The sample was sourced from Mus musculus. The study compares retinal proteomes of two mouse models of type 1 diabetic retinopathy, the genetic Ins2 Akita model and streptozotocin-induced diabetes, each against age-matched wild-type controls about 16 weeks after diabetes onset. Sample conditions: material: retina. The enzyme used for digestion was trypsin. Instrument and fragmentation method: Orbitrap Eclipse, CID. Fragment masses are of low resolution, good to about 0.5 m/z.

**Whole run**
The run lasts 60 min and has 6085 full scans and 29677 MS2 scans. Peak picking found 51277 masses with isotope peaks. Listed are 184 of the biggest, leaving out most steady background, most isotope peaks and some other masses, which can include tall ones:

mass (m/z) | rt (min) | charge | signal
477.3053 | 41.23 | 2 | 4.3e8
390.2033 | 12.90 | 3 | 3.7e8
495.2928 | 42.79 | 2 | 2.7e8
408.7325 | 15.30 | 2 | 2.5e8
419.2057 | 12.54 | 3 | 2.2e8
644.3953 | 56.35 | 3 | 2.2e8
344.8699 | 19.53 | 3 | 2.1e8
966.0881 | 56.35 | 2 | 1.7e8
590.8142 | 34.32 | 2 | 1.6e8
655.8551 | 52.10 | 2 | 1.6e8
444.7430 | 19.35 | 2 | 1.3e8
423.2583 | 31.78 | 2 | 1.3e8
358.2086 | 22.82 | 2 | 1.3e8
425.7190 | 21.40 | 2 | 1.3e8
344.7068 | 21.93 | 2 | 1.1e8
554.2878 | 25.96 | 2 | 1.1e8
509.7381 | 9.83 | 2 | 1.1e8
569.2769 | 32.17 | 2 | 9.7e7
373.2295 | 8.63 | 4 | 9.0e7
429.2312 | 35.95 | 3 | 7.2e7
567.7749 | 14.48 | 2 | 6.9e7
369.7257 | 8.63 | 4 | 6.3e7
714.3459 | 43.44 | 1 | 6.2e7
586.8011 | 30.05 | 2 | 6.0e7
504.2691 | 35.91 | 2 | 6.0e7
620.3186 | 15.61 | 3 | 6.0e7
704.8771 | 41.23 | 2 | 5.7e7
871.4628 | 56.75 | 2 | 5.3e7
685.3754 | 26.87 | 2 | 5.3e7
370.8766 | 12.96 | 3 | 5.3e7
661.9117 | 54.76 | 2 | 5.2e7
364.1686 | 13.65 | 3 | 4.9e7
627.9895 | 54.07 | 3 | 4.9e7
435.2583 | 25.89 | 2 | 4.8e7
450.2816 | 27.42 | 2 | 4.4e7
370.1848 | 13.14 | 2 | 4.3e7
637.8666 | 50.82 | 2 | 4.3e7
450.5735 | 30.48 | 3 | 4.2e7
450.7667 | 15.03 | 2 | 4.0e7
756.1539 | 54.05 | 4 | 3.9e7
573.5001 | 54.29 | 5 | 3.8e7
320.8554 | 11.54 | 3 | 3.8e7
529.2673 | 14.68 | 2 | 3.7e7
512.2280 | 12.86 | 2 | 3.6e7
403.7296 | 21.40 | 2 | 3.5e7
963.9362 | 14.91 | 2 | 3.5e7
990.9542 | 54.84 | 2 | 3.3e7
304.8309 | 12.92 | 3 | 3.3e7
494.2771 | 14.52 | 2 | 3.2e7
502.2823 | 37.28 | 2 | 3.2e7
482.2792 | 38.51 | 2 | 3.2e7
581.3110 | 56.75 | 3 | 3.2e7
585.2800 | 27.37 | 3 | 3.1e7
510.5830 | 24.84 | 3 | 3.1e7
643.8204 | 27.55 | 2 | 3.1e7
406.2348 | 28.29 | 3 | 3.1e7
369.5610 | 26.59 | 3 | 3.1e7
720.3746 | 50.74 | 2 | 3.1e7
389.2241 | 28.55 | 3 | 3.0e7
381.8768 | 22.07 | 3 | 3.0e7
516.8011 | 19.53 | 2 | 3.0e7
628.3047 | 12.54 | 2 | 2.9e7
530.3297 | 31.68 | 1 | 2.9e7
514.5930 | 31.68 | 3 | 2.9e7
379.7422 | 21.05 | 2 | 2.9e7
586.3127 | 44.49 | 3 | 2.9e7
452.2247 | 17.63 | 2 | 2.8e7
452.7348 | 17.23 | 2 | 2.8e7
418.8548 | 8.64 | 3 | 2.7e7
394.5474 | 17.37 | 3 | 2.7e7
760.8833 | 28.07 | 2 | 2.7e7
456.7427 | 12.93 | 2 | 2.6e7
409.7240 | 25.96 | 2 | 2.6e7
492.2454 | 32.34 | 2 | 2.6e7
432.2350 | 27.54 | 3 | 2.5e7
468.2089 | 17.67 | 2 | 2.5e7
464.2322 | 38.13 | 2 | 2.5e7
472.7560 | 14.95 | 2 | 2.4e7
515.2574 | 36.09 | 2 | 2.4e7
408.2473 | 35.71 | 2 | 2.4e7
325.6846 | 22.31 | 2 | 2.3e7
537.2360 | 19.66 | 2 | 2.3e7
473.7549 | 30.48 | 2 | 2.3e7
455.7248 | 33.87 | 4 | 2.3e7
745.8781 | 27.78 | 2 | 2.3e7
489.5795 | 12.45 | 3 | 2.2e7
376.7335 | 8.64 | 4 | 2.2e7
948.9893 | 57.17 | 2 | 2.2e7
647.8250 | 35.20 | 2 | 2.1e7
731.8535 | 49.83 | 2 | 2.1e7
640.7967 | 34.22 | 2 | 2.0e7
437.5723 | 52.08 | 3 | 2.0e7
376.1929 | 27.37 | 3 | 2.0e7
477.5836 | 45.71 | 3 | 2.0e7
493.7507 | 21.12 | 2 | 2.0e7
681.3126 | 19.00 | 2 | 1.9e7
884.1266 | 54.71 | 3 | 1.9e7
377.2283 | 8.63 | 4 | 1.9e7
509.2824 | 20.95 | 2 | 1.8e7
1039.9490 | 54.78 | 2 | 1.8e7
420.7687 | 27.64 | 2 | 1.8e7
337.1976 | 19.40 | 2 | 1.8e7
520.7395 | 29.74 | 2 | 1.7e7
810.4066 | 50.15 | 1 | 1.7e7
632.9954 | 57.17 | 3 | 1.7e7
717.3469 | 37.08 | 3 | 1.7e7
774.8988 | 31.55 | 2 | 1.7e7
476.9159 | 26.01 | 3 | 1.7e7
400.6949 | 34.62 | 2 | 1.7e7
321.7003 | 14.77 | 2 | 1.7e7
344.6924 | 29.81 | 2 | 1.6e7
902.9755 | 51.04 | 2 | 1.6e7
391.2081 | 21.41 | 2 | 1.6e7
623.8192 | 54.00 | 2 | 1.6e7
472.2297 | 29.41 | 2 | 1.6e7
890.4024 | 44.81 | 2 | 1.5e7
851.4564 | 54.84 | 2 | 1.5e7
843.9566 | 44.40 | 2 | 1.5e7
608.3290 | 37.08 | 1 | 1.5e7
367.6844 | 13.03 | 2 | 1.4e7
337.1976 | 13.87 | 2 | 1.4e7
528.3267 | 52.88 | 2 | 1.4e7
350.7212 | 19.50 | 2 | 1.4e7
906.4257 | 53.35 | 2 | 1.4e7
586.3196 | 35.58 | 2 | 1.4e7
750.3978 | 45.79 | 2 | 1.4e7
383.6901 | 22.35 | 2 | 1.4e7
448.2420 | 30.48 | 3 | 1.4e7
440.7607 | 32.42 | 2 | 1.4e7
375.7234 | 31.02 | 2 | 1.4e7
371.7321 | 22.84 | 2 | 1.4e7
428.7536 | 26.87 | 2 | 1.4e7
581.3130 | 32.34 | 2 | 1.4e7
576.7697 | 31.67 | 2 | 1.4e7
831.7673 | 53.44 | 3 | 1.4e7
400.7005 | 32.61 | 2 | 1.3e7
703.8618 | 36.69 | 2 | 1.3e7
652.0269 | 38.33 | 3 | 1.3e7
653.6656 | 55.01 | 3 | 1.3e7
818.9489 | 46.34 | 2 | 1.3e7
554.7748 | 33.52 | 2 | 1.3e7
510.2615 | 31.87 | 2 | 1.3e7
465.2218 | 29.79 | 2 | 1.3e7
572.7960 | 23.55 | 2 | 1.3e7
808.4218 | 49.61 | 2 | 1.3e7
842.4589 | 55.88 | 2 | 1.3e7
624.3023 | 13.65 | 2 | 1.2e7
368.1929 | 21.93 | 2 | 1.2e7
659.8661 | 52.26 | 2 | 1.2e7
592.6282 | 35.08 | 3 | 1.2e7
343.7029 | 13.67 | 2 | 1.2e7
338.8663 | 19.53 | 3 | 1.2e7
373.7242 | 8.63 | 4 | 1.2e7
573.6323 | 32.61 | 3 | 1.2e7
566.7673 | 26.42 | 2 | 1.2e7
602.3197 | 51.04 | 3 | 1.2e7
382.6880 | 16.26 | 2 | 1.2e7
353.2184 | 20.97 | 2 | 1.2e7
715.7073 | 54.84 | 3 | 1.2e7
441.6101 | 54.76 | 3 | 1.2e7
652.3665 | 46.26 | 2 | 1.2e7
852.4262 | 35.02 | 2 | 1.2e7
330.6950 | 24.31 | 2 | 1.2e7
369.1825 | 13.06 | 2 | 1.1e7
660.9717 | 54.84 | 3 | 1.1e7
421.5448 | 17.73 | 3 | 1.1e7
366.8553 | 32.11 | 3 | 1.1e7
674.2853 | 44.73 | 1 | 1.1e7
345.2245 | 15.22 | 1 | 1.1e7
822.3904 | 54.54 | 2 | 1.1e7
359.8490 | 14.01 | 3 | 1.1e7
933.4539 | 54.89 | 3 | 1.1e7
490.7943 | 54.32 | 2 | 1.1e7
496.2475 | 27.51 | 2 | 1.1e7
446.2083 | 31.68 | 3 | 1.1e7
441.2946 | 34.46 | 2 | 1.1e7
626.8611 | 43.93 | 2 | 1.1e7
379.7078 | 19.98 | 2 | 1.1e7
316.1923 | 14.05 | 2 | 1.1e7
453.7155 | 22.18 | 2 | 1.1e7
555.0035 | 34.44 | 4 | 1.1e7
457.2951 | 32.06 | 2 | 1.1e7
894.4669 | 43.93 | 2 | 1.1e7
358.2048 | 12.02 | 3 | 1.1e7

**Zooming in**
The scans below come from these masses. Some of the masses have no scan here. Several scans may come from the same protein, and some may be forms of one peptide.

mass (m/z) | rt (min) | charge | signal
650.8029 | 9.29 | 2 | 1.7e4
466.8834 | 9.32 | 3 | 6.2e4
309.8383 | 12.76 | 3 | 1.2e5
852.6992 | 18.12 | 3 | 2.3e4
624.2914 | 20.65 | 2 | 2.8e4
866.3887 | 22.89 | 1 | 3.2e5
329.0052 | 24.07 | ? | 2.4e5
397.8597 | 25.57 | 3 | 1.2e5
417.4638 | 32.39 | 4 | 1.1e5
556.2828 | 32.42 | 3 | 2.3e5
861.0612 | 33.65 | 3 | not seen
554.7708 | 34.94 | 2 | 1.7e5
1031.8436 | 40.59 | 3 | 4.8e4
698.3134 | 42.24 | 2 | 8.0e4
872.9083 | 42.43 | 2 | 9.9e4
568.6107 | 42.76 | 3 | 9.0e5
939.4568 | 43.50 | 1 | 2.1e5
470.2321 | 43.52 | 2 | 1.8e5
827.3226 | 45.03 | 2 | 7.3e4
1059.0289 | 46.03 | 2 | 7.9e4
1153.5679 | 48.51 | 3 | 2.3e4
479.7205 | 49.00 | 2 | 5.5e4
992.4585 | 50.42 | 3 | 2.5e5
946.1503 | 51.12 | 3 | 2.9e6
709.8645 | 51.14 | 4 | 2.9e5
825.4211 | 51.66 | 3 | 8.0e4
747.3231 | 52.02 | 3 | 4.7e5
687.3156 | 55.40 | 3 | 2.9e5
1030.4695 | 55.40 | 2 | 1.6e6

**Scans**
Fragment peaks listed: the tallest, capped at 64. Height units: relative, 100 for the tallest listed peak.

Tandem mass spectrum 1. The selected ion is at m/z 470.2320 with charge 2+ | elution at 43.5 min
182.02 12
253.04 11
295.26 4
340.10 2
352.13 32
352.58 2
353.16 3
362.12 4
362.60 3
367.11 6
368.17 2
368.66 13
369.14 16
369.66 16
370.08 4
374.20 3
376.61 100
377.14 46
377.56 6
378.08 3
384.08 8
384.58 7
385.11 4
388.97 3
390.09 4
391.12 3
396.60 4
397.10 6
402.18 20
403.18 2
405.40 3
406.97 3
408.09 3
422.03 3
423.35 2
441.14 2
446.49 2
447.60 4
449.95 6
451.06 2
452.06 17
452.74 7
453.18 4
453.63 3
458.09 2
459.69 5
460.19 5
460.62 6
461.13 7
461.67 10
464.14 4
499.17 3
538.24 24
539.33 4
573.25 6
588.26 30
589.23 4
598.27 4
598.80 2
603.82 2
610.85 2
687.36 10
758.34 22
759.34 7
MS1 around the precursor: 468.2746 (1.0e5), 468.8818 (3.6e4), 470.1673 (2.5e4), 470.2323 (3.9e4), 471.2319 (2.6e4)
Candidates:
  VSSGAWVAY, near certain, 98%
From: Beta-crystallin A2 (Cryba2, Q9JJV1)
Labelled peaks: 352.13 (y3), 588.26 (b6), 538.24 (y4), 758.34 (b8), 402.18 (b5), 182.02 (y1), 253.04 (y2), 687.36 (b7), 384.08 (b5-H2O), 759.34 (b8 isotope), 539.33 (y4 isotope), 589.23 (b6 isotope), 374.20 (a5), 403.18 (b5 isotope)

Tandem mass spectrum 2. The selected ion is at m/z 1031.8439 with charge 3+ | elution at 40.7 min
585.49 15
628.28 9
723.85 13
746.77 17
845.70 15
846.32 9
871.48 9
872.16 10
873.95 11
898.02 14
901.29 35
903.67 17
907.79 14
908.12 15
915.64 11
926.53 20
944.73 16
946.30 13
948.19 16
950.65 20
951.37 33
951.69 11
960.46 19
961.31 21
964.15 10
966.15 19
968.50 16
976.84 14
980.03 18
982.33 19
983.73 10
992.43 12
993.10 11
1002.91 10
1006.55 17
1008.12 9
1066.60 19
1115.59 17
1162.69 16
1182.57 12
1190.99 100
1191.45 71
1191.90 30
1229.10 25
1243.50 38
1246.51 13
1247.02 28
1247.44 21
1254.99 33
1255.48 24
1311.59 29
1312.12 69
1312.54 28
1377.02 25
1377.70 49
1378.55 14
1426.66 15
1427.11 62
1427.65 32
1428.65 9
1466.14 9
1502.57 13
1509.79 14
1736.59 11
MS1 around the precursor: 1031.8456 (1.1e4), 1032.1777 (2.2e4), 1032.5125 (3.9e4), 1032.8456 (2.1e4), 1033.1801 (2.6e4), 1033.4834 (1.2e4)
Candidates:
  LQVMIQPSEDIVRPEN(deam)GPEQPQAGSSASK, likely, 80%
From: Sodium- and chloride-dependent GABA transporter 1 (Slc6a1, P31648), if the peptide is right
Labelled peaks: 1190.99 (y23++), 1312.12 (y25++), 1427.11 (y27++), 1243.50 (y13), 951.37 (y27+++), 1254.99 (y24++), 1377.02 (y26++), 960.46 (y10), 585.49 (b5), 1509.79 (b13), 976.84 (y19++), 1002.91 (b18++)

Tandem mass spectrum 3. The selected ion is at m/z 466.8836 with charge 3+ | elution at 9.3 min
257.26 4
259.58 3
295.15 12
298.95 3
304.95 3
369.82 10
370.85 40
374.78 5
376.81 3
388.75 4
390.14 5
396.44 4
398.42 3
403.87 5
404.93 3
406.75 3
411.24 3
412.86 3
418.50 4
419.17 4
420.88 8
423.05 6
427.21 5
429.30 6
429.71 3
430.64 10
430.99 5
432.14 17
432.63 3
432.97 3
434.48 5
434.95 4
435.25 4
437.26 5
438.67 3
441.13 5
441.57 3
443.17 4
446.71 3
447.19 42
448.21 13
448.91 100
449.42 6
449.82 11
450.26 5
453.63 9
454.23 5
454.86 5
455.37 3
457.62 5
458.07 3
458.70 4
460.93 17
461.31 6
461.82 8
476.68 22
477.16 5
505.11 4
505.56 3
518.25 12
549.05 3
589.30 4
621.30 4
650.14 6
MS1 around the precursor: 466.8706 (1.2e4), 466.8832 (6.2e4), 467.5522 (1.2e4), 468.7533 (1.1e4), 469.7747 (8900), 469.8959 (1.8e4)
Candidates:
  GTGTHSPGDAAGSQR, near certain, 99%
From: Cytochrome c oxidase subunit 4 isoform 2, mitochondrial (Cox4i2, Q91W29)
Labelled peaks: 447.19 (y4), 476.68 (b11++), 460.93 (parent-H2O+++), 432.14 (b10-H2O++), 448.21 (y4 isotope), 295.15 (y6++), 518.25 (y5), 420.88 (y9-H2O++), 390.14 (y3), 454.23 (b5), 589.30 (y6)

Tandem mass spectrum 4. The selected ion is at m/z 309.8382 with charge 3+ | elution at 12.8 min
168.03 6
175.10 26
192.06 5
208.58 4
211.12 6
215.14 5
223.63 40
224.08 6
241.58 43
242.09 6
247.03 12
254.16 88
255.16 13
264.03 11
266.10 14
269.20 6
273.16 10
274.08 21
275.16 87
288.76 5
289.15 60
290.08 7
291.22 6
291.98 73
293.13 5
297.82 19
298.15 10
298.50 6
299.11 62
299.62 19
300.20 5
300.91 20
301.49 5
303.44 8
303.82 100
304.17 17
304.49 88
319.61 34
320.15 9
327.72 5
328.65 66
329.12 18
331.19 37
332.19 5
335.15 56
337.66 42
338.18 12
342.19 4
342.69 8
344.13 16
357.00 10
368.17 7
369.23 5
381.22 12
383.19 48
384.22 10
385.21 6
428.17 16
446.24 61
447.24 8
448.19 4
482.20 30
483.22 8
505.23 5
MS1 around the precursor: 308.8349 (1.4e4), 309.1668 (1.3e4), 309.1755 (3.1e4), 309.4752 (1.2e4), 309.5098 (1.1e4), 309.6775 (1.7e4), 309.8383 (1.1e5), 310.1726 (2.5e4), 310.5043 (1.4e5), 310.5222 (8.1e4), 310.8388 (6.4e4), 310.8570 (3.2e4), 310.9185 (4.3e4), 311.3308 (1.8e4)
Candidates:
  RPEVDGVR, near certain, 99%
From: Putative hydrolase DDAH2 (Ddah2, Q99LD8)
Labelled peaks: 303.82 (parent-H2O+++), 254.16 (b2), 299.11 (b5++), 446.24 (y4), 383.19 (b3), 241.58 (b4++), 337.66 (y6++), 223.63 (y4++), 331.19 (y3), 482.20 (b4), 175.10 (y1), 274.08 (y2), 384.22 (b3 isotope), 273.16 (y5++), 447.24 (y4 isotope), 483.22 (b4 isotope), 327.72 (b6++)

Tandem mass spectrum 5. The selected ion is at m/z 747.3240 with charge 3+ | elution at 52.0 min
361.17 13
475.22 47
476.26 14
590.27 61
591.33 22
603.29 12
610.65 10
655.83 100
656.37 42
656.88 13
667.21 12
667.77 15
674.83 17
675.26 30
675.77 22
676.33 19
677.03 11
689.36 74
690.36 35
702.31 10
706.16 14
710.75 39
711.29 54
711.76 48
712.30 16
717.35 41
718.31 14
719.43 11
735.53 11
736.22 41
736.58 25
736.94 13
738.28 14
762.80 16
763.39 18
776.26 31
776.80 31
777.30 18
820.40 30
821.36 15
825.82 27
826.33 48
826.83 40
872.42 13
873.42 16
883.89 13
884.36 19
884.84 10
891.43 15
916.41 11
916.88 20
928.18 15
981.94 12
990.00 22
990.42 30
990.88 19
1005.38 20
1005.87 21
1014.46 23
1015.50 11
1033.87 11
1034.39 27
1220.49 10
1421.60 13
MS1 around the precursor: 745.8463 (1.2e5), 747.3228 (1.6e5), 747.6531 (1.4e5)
Candidates:
  TLNFNEEGDAEEAMVDNWR, near certain, 99%
From: Carbonic anhydrase 2 (Ca2, P00920)
Labelled peaks: 689.36 (y5), 590.27 (y4 or b5), 711.29 (b13++), 475.22 (y3), 690.36 (y5 isotope), 776.26 (b14++), 675.26 (b12++), 820.40 (y6), 825.82 (y14++ or b15++), 873.42 (y7-H2O), 891.43 (y7), 821.36 (y6 isotope), 361.17 (y2), 1220.49 (y10 or b11), 610.65 (y10++ or b11++)

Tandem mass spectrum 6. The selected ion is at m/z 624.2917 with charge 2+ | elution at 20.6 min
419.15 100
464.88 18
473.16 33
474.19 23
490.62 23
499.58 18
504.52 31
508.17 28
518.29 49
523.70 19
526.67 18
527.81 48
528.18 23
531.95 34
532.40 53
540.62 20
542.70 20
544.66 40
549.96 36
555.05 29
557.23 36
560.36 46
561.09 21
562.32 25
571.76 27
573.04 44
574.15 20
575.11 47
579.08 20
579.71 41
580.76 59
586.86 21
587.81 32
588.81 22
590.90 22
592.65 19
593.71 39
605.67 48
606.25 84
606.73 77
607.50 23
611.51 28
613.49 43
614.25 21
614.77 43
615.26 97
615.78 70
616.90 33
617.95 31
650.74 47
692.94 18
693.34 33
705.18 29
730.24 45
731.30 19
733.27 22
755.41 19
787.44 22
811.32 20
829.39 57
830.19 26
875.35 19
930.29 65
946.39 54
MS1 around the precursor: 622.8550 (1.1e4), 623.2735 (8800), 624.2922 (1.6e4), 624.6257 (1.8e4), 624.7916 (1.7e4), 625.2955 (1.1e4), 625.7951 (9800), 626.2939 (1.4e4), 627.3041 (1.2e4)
Candidates:
  DGEAEEVVTNGK, near certain, 99%
From: Protein-arginine deiminase type-2 (Padi2, Q08642)
Labelled peaks: 419.15 (y4), 615.26 (parent-H2O++), 930.29 (b9), 829.39 (b8), 946.39 (y9), 518.29 (y5), 730.24 (b7), 830.19 (b8 isotope), 811.32 (b8-H2O), 731.30 (b7 isotope), 875.35 (y8)

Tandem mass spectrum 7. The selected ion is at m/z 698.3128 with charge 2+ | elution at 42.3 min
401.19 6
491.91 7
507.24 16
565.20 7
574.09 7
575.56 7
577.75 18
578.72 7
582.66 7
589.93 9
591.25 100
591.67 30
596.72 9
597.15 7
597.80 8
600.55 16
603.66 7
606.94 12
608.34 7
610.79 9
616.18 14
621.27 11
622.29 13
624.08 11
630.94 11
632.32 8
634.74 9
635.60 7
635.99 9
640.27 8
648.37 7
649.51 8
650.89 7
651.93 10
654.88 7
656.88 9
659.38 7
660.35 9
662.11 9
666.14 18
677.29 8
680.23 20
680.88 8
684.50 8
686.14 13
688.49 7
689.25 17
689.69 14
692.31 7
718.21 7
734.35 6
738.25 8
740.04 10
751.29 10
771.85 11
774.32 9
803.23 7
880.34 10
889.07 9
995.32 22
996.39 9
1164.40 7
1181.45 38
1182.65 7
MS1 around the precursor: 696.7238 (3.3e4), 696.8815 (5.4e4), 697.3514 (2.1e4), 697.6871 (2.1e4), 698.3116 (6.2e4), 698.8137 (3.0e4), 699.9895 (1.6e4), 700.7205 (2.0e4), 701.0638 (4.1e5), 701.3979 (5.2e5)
Candidates:
  TLWDEEDFQGR, near certain, 99%
From: Beta-crystallin A2 (Cryba2, Q9JJV1)
Labelled peaks: 591.25 (y9++), 1181.45 (y9), 995.32 (y8), 689.25 (parent-H2O++), 507.24 (y4), 622.29 (y5), 880.34 (y7), 751.29 (y6), 774.32 (b6), 996.39 (y8 isotope), 401.19 (b3), 734.35 (y6-NH3)

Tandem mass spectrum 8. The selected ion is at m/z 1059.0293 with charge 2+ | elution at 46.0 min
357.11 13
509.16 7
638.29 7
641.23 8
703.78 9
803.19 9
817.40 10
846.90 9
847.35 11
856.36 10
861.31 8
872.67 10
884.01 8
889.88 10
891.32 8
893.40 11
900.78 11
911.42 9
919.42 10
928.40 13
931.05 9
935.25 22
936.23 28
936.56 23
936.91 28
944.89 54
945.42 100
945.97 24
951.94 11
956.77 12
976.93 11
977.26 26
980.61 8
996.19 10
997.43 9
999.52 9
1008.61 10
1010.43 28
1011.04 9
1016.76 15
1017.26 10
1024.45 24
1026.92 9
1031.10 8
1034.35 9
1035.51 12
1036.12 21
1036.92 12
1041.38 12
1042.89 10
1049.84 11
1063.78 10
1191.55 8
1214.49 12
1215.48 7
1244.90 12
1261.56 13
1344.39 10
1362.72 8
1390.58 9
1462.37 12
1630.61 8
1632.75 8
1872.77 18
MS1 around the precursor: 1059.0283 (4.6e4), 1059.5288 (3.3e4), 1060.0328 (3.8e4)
Candidates:
  QSPVDIDTATAQHDPALQPL, likely, 70%
From: Carbonic anhydrase 2 (Ca2, P00920), if the peptide is right
Labelled peaks: 945.42 (b18++), 1010.43 (b10-H2O), 357.11 (y3), 1261.56 (y12), 1049.84 (parent-H2O++), 856.36 (b8), 1630.61 (b16-NH3), 1362.72 (y13), 638.29 (y6), 509.16 (b5-H2O)

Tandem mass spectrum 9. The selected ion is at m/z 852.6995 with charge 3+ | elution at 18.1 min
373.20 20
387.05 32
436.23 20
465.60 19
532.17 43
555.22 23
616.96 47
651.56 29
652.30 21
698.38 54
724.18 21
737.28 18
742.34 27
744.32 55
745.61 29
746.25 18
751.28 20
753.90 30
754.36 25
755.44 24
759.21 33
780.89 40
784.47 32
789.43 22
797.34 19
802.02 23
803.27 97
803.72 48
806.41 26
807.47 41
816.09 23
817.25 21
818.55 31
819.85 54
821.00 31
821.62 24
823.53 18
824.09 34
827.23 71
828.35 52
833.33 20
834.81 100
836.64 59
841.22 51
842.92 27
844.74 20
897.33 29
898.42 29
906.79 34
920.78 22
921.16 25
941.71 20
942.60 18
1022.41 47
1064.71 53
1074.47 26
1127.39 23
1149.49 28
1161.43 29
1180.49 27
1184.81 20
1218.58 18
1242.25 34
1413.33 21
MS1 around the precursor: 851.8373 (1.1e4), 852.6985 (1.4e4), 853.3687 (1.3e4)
Candidates:
  QQQETTEPGGPGGGASDTGGPDGGGGER, very likely, 90%
From: E3 ubiquitin-protein ligase RING1 (Ring1, O35730)
Labelled peaks: 744.32 (y8), 698.38 (b15++), 1022.41 (y24++), 616.96 (y14++), 532.17 (y6), 906.79 (b20++), 1161.43 (y13), 1074.47 (y12), 921.16 (y22++), 1127.39 (b26++), 751.28 (y18++)

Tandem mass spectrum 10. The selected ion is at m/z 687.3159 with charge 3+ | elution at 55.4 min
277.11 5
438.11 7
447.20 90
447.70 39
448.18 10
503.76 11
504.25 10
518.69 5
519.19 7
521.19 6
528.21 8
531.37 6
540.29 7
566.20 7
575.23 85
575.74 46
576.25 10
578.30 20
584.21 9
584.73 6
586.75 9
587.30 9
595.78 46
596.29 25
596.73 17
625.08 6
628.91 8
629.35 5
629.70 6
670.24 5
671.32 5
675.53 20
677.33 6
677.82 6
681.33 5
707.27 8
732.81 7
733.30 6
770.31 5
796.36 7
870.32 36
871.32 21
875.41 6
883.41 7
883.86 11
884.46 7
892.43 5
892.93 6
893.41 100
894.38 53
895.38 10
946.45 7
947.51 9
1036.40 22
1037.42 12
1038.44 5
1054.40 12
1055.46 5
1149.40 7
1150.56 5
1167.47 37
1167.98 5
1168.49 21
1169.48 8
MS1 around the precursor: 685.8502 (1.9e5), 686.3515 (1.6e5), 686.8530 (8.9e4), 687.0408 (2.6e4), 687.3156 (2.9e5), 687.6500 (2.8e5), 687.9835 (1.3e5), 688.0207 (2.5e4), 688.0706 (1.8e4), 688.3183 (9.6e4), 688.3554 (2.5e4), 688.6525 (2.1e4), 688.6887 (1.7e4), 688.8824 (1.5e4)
Candidates:
  FELSDDYPSLPSMGWTSK, very likely, 90%
From: Beta-crystallin A2 (Cryba2, Q9JJV1)
Labelled peaks: 893.41 (y8), 447.20 (y8++), 575.23 (b10-H2O++), 894.38 (y8 isotope), 595.78 (y11++), 1167.47 (b10), 870.32 (b7), 1036.40 (b9-H2O), 871.32 (b7 isotope), 578.30 (y5), 1054.40 (b9), 1037.42 (b9-H2O isotope), 503.76 (y9++), 586.75 (y11-H2O++), 584.21 (b10++), 707.27 (b6), 732.81 (b13-H2O++), 796.36 (y7), 883.41 (y16-H2O++), 521.19 (y4), 875.41 (y8-H2O), 677.33 (y12++), 892.43 (y16++), 770.31 (b14++), 1055.46 (b9 isotope), 277.11 (b2), 518.69 (b9-H2O++)

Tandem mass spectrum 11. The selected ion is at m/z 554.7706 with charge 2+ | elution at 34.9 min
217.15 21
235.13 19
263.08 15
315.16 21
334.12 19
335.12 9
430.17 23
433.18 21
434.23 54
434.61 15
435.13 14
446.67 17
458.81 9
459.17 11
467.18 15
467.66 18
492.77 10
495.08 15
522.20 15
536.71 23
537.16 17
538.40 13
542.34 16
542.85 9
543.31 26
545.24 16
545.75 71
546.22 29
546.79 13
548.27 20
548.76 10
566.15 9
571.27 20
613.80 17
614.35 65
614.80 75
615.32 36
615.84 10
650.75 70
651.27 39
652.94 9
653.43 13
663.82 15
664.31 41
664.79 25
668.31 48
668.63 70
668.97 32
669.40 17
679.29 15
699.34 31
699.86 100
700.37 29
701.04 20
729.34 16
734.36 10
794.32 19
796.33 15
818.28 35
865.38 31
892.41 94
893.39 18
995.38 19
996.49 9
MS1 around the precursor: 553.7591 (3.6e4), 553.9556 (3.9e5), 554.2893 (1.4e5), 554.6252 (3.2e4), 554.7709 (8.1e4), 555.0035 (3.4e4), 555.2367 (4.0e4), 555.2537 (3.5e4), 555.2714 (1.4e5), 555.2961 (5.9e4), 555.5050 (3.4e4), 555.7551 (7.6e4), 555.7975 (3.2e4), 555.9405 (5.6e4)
Candidates:
  ICYDALDPAK, near certain, 99%
From: Peripherin-2 (Prph2, P15499)
Labelled peaks: 892.41 (y8), 545.75 (parent-H2O++), 614.35 (y6), 543.31 (y5), 430.17 (y4), 217.15 (b2), 315.16 (y3), 548.27 (b5-H2O), 794.32 (b7), 995.38 (y9), 893.39 (y8 isotope), 446.67 (y8++), 729.34 (y7), 679.29 (b6), 495.08 (b4), 467.18 (a4), 996.49 (y9 isotope), 566.15 (b5)

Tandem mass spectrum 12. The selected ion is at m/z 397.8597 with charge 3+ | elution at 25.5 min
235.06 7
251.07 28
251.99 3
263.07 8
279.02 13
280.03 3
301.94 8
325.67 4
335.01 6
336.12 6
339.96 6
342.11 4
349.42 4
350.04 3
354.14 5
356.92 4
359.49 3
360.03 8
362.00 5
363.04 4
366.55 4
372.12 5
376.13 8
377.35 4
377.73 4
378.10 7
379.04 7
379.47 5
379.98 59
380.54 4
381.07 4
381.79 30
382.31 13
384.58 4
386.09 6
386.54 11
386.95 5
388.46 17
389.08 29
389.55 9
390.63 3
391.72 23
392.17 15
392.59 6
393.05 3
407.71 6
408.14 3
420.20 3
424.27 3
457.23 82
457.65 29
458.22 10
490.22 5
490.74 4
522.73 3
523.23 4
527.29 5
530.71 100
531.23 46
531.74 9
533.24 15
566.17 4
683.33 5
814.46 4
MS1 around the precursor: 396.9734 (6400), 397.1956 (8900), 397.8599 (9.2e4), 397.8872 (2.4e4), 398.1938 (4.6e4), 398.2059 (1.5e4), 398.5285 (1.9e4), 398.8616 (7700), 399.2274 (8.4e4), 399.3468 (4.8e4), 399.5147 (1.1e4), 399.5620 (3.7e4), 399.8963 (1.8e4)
Candidates:
  MFVMGVNHEK, near certain, 99%
From: Glyceraldehyde-3-phosphate dehydrogenase (Gapdh, P16858)
Labelled peaks: 530.71 (y9++), 457.23 (y8++), 251.07 (a2), 392.17 (parent-H2O+++), 279.02 (b2), 378.10 (b3), 683.33 (y6), 527.29 (y4), 566.17 (b5), 814.46 (y7)

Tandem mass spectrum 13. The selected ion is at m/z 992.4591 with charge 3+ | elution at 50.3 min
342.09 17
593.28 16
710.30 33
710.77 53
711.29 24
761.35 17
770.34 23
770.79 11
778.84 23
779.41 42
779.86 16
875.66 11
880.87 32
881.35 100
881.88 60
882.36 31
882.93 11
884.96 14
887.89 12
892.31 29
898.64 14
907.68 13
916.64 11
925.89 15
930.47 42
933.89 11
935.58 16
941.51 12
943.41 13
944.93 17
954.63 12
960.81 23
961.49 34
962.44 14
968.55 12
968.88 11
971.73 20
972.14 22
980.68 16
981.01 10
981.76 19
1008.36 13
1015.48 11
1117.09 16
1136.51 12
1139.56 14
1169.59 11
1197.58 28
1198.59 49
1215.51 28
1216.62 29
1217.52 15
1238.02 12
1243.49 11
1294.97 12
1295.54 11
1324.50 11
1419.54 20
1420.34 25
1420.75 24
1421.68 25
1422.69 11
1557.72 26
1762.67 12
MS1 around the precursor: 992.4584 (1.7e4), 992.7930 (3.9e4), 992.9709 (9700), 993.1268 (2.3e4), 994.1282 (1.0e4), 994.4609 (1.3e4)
Candidates:
  YLHTALESVSNPEDPECESEGWLLEK, very likely, 90%
From: Peripherin-2 (Prph2, P15499)
Labelled peaks: 881.35 (y15++), 710.77 (y12++), 1198.59 (b11-NH3), 961.49 (y8), 892.31 (b16++), 1197.58 (b11-H2O), 1215.51 (b11), 778.84 (b14++), 1419.54 (y12), 981.76 (y17++), 962.44 (y8 isotope), 1008.36 (b18++), 943.41 (b17++ or y8-H2O), 1238.02 (b22++), 1295.54 (b12-NH3)

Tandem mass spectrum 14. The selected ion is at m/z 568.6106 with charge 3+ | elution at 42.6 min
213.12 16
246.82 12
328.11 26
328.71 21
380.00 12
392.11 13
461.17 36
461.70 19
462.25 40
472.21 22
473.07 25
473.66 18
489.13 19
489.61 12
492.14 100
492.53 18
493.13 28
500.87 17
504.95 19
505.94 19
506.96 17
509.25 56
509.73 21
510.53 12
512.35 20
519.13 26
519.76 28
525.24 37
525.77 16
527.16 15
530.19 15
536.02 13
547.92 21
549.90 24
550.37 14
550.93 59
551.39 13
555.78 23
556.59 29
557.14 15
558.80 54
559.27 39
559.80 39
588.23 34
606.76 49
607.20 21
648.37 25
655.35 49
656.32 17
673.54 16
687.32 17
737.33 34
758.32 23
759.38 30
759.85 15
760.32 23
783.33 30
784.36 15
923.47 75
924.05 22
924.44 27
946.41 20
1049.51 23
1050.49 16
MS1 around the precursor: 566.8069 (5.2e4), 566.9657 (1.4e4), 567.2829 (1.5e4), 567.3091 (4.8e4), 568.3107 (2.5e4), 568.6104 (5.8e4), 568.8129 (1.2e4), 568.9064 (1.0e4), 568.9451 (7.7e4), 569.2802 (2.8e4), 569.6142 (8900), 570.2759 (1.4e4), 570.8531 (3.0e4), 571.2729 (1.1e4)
Compared with scan 1, this peptide measures about 764.36 Da heavier. Recurring here: scan 1's b6 and b8. Moved by the same mass: that scan's y1 to 946.41 (y7 here).
Candidates:
  VSSGAWVAYQYPGYR, near certain, 99%
From: Beta-crystallin A2 (Cryba2, Q9JJV1)
Labelled peaks: 492.14 (y4), 509.25 (y8++), 558.80 (y9++), 606.76 (b11++), 655.35 (y5 or b12++), 525.24 (b10++), 461.17 (b9++), 588.23 (b6), 783.33 (y6), 759.38 (y13++), 1049.51 (b10), 758.32 (b8), 946.41 (y7), 473.66 (y7++), 687.32 (b7 or y11++), 1050.49 (b10 isotope), 784.36 (y6 isotope), 380.00 (b8++), 246.82 (y4++)

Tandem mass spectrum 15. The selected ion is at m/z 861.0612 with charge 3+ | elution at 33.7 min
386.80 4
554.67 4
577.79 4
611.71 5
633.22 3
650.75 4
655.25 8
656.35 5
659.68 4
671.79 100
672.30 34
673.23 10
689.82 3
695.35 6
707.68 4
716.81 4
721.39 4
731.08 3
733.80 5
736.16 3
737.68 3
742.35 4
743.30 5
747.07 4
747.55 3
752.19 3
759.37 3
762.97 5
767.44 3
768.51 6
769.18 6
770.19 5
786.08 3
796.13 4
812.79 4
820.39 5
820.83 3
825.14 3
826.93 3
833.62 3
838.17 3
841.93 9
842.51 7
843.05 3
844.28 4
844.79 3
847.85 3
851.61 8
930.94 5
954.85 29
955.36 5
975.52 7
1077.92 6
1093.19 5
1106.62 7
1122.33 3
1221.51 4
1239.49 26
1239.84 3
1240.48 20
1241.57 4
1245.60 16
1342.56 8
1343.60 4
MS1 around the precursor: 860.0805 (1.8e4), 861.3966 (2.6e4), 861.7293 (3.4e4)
Candidates:
  PGTSTAGTPDGPEAPPGPDASPDASFGK, very likely, 90%
From: Membrane-associated phosphatidylinositol transfer protein 1 (Pitpnm1, O35954)
Labelled peaks: 671.79 (y14++), 954.85 (y20++), 1239.49 (b14), 1245.60 (y13), 851.61 (b19++), 1342.56 (y14), 655.25 (b8-H2O), 820.39 (y17++), 1343.60 (y14 isotope), 721.39 (y7)

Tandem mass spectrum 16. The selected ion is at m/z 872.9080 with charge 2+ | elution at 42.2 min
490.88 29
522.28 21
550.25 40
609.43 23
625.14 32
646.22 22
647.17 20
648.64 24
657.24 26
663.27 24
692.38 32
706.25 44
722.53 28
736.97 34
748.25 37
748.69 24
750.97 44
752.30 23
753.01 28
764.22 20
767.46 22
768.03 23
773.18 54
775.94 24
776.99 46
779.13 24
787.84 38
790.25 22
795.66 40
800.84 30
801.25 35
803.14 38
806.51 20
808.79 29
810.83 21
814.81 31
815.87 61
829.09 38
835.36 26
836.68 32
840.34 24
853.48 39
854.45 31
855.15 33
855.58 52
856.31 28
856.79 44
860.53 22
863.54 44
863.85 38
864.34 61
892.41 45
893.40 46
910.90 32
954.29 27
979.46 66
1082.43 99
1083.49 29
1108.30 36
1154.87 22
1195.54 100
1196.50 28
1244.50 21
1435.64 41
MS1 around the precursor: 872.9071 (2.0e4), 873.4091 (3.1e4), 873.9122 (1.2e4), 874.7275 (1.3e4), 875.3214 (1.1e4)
Candidates:
  ITGDYLCSPEENIYK, near certain, 99%
From: Protein unc-119 homolog A (Unc119, Q9Z2R6)
Labelled peaks: 1195.54 (y10), 1082.43 (y9), 979.46 (y8), 892.41 (y7), 1435.64 (b13), 550.25 (b5), 853.48 (b8), 863.85 (parent-H2O++), 1083.49 (y9 isotope), 1196.50 (y10 isotope), 835.36 (b8-H2O), 663.27 (b6), 522.28 (a5)

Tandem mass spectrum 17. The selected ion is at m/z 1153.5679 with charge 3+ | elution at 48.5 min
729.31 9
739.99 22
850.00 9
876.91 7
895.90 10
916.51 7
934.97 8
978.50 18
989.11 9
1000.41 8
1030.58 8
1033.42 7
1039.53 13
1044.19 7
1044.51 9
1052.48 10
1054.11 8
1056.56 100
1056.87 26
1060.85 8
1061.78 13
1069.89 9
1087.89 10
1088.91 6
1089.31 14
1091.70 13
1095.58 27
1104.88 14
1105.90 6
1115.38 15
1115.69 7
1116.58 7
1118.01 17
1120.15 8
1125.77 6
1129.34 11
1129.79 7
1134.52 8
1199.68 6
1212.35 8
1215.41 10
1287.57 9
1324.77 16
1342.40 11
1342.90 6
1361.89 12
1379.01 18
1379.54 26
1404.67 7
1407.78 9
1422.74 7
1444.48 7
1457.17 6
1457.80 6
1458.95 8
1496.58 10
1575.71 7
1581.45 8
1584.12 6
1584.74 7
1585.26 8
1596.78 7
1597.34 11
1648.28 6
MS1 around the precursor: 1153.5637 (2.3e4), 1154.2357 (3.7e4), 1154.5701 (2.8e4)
Candidates: not identified

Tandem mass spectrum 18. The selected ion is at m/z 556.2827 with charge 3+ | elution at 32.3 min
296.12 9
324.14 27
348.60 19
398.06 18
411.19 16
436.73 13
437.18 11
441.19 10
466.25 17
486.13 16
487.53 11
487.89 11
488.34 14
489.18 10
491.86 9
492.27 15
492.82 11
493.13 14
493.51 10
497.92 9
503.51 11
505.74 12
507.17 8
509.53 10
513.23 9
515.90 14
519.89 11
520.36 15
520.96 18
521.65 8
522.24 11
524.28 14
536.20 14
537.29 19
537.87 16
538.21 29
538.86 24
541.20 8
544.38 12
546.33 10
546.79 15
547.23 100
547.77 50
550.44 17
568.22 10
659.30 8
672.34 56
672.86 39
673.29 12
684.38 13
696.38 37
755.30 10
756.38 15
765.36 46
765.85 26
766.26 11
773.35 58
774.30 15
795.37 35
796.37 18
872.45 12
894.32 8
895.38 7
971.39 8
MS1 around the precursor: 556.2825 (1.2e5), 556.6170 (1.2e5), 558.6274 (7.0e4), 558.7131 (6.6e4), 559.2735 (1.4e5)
Candidates:
  HWPFQVVNDGDKPK, near certain, 99%
From: Heat shock 70 kDa protein 1A (Hspa1a, Q61696) (or a close relative)
Labelled peaks: 773.35 (y7), 672.34 (y12++), 765.36 (y13++), 696.38 (b5), 795.37 (b6), 324.14 (b2), 796.37 (b6 isotope), 774.30 (y7 isotope), 436.73 (y8++), 872.45 (y8), 544.38 (y5), 568.22 (b4), 296.12 (a2), 894.32 (b7), 659.30 (y6), 541.20 (y10-H2O++), 971.39 (y9)

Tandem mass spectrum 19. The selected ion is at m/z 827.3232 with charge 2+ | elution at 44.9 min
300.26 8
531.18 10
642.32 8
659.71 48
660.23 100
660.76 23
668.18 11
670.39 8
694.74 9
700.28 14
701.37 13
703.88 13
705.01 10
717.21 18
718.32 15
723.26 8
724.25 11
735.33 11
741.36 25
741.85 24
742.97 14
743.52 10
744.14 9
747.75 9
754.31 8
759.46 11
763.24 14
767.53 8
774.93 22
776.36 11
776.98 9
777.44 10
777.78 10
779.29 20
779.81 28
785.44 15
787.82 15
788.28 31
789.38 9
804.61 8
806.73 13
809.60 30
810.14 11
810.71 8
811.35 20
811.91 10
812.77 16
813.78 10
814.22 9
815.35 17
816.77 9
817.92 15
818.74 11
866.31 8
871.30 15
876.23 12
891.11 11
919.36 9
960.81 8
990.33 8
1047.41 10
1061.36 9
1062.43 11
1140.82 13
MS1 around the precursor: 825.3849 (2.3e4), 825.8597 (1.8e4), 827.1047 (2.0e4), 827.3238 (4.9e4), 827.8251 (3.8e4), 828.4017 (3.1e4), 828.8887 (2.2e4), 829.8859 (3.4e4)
Candidates:
  GDYPC(cam)WSAWSGSSGH, near certain, 99%
From: Beta-crystallin A2 (Cryba2, Q9JJV1)
Labelled peaks: 660.23 (y12++), 788.28 (y8), 741.36 (y13++), 779.29 (b6), 717.21 (y7), 531.18 (y6), 919.36 (b8-H2O), 1061.36 (y10), 789.38 (y8 isotope), 866.31 (b7), 300.26 (y3)

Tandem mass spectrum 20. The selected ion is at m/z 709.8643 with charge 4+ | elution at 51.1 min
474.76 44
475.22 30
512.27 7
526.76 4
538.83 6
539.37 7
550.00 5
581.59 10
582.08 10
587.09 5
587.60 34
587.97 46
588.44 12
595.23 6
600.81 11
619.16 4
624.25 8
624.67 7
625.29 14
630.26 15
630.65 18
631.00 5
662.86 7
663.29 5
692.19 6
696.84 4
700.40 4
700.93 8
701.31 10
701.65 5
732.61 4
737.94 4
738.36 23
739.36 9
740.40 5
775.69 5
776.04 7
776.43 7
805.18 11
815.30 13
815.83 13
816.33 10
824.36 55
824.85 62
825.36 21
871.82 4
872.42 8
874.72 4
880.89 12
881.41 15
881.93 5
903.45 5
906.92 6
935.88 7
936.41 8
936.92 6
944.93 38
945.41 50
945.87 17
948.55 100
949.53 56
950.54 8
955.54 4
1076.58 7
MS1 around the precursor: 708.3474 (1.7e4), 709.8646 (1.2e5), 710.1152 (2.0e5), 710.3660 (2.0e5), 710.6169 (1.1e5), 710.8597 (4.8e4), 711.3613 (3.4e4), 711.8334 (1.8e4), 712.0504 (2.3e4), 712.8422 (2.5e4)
Candidates:
  QSPVDIDTATAQHDPALQPLLISYDK, near certain, 99%
From: Carbonic anhydrase 2 (Ca2, P00920)
Labelled peaks: 948.55 (y8), 824.85 (b16++), 949.53 (y8 isotope), 945.41 (b18++), 474.76 (y8++), 738.36 (y6), 881.41 (b17++), 625.29 (y5), 739.36 (y6 isotope), 512.27 (y4), 1076.58 (y9), 955.54 (y17++)

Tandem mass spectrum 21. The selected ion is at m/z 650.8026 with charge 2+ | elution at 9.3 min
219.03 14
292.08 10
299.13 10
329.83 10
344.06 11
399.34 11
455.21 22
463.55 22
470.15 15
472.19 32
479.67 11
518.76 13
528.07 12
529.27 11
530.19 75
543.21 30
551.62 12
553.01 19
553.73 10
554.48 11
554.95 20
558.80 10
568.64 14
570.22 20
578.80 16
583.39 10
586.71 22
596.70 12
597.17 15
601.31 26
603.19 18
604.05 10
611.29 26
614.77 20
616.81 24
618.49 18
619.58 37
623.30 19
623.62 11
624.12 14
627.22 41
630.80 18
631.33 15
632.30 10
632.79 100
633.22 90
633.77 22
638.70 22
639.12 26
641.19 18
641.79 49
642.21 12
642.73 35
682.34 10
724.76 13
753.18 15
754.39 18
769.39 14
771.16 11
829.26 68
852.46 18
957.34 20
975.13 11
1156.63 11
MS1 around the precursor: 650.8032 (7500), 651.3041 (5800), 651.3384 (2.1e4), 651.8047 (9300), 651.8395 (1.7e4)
Candidates:
  GSAGAQGNGAPSGNR, near certain, 99%
From: Adiponectin receptor protein 1 (Adipor1, Q91VH1)
Labelled peaks: 530.19 (y5), 829.26 (y9), 641.79 (parent-H2O++), 472.19 (b6), 543.21 (y12++), 601.31 (y6), 455.21 (b6-NH3), 957.34 (y10), 641.19 (y7-NH3), 578.80 (y13++), 753.18 (b10-H2O), 344.06 (b5), 329.83 (y7++)

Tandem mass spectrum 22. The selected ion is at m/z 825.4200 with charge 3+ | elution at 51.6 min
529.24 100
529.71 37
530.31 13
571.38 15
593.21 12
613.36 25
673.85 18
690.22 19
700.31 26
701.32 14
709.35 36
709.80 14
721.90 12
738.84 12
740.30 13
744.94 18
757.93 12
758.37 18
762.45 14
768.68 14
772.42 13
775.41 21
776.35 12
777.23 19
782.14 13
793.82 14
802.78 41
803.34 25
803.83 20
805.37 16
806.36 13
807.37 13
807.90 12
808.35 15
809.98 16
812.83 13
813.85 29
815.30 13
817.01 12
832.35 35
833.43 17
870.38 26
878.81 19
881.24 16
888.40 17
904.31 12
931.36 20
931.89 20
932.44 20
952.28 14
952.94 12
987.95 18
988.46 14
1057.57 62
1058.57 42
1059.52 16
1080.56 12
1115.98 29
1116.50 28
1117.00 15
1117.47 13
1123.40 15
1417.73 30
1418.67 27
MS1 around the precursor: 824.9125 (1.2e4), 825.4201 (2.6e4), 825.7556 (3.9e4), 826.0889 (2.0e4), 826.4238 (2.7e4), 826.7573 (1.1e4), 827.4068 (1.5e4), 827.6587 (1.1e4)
Candidates:
  VCSPIISGLYQGAGAPGAGGFGAQAPK, very likely, 90%
From: Heat shock 70 kDa protein 1A (Hspa1a, Q61696)
Labelled peaks: 529.24 (y12++), 1057.57 (y12), 1058.57 (y12 isotope), 802.78 (y18++), 709.35 (b15++), 832.35 (y9), 1417.73 (b15), 1115.98 (b25++), 1418.67 (b15 isotope), 613.36 (b6), 775.41 (y8), 987.95 (y22++), 673.85 (b14++), 888.40 (y20++), 833.43 (y9 isotope), 571.38 (y6), 593.21 (y14++), 1080.56 (b24++), 757.93 (b16++), 952.94 (b21++), 776.35 (y8 isotope)

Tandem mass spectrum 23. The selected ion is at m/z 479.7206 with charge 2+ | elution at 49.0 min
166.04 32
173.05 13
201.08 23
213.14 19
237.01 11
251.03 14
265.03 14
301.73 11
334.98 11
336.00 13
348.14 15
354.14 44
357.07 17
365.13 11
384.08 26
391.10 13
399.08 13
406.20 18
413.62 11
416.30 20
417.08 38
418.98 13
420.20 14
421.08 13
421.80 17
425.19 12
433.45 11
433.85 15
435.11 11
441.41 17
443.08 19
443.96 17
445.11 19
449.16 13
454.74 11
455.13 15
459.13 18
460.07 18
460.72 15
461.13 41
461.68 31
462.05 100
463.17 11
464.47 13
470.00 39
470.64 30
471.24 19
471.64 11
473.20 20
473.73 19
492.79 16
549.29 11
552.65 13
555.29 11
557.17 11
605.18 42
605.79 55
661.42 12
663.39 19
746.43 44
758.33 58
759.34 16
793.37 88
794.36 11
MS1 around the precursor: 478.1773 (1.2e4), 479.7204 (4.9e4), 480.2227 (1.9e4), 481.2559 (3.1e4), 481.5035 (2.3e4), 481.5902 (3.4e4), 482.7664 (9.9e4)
Candidates:
  TVPFC(cam)STF, very likely, 95%
From: Transketolase (Tkt, P40142)
Labelled peaks: 793.37 (b7), 758.33 (y6), 354.14 (y3), 605.18 (b5), 166.04 (y1), 470.64 (parent-H2O++), 201.08 (b2), 445.11 (b4), 759.34 (y6 isotope), 173.05 (a2), 794.36 (b7 isotope)

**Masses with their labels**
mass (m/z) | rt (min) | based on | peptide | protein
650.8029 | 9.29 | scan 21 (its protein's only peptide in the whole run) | GSAGAQGNGAPSGNR | Adipor1 (rests on one peptide)
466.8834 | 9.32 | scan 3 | GTGTHSPGDAAGSQR | Cox4i2
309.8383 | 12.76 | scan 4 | RPEVDGVR | Ddah2
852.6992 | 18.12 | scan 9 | QQQETTEPGGPGGGASDTGGPDGGGGER | Ring1
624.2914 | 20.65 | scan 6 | DGEAEEVVTNGK | Padi2
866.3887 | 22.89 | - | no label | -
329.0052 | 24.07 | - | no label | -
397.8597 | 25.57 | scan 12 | MFVMGVNHEK | Gapdh
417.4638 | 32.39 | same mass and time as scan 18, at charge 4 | HWPFQVVNDGDKPK | Hspa1a (or a close relative)
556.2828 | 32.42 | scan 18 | HWPFQVVNDGDKPK | Hspa1a (or a close relative)
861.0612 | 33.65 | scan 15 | PGTSTAGTPDGPEAPPGPDASPDASFGK | Pitpnm1
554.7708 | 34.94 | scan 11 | ICYDALDPAK | Prph2
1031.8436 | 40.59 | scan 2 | LQVMIQPSEDIVRPEN(deam)GPEQPQAGSSASK (uncertain) | Slc6a1, if the peptide is right
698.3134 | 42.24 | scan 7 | TLWDEEDFQGR | Cryba2
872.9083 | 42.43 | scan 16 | ITGDYLCSPEENIYK | Unc119
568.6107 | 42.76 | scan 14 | VSSGAWVAYQYPGYR | Cryba2
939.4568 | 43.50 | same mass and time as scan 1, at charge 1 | VSSGAWVAY | Cryba2
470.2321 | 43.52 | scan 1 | VSSGAWVAY | Cryba2
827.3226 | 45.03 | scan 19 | GDYPC(cam)WSAWSGSSGH | Cryba2
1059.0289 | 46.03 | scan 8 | QSPVDIDTATAQHDPALQPL (uncertain) | Ca2, if the peptide is right
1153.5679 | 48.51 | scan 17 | no label | -
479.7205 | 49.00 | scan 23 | TVPFC(cam)STF | Tkt
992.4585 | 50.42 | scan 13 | YLHTALESVSNPEDPECESEGWLLEK | Prph2
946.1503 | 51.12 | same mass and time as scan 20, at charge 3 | QSPVDIDTATAQHDPALQPLLISYDK | Ca2
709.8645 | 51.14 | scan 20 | QSPVDIDTATAQHDPALQPLLISYDK | Ca2
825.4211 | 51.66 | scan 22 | VCSPIISGLYQGAGAPGAGGFGAQAPK | Hspa1a
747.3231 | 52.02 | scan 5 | TLNFNEEGDAEEAMVDNWR | Ca2
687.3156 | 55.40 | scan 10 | FELSDDYPSLPSMGWTSK | Cryba2
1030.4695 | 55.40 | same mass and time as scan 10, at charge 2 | FELSDDYPSLPSMGWTSK | Cryba2

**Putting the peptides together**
- Scans 1, 7, 10, 14 and 19: 5 peptides of Beta-crystallin A2 (Cryba2, Q9JJV1). These scans cover residues 15-25, 73-87, 121-138 and 145-159 of its 197 residues.
- Scans 5 and 20: 2 peptides of Carbonic anhydrase 2 (Ca2, P00920). These scans cover residues 28-53 and 227-245 of its 260 residues. Scan 8 may belong here too.
- Scans 11 and 13: 2 peptides of Peripherin-2 (Prph2, P15499). These scans cover residues 81-90 and 285-310 of its 346 residues.
- Scans 18 and 22: 2 peptides of Heat shock 70 kDa protein 1A (Hspa1a, Q61696). These scans cover residues 89-102 and 602-628 of its 641 residues. 1 of the peptides could also come from a close relative.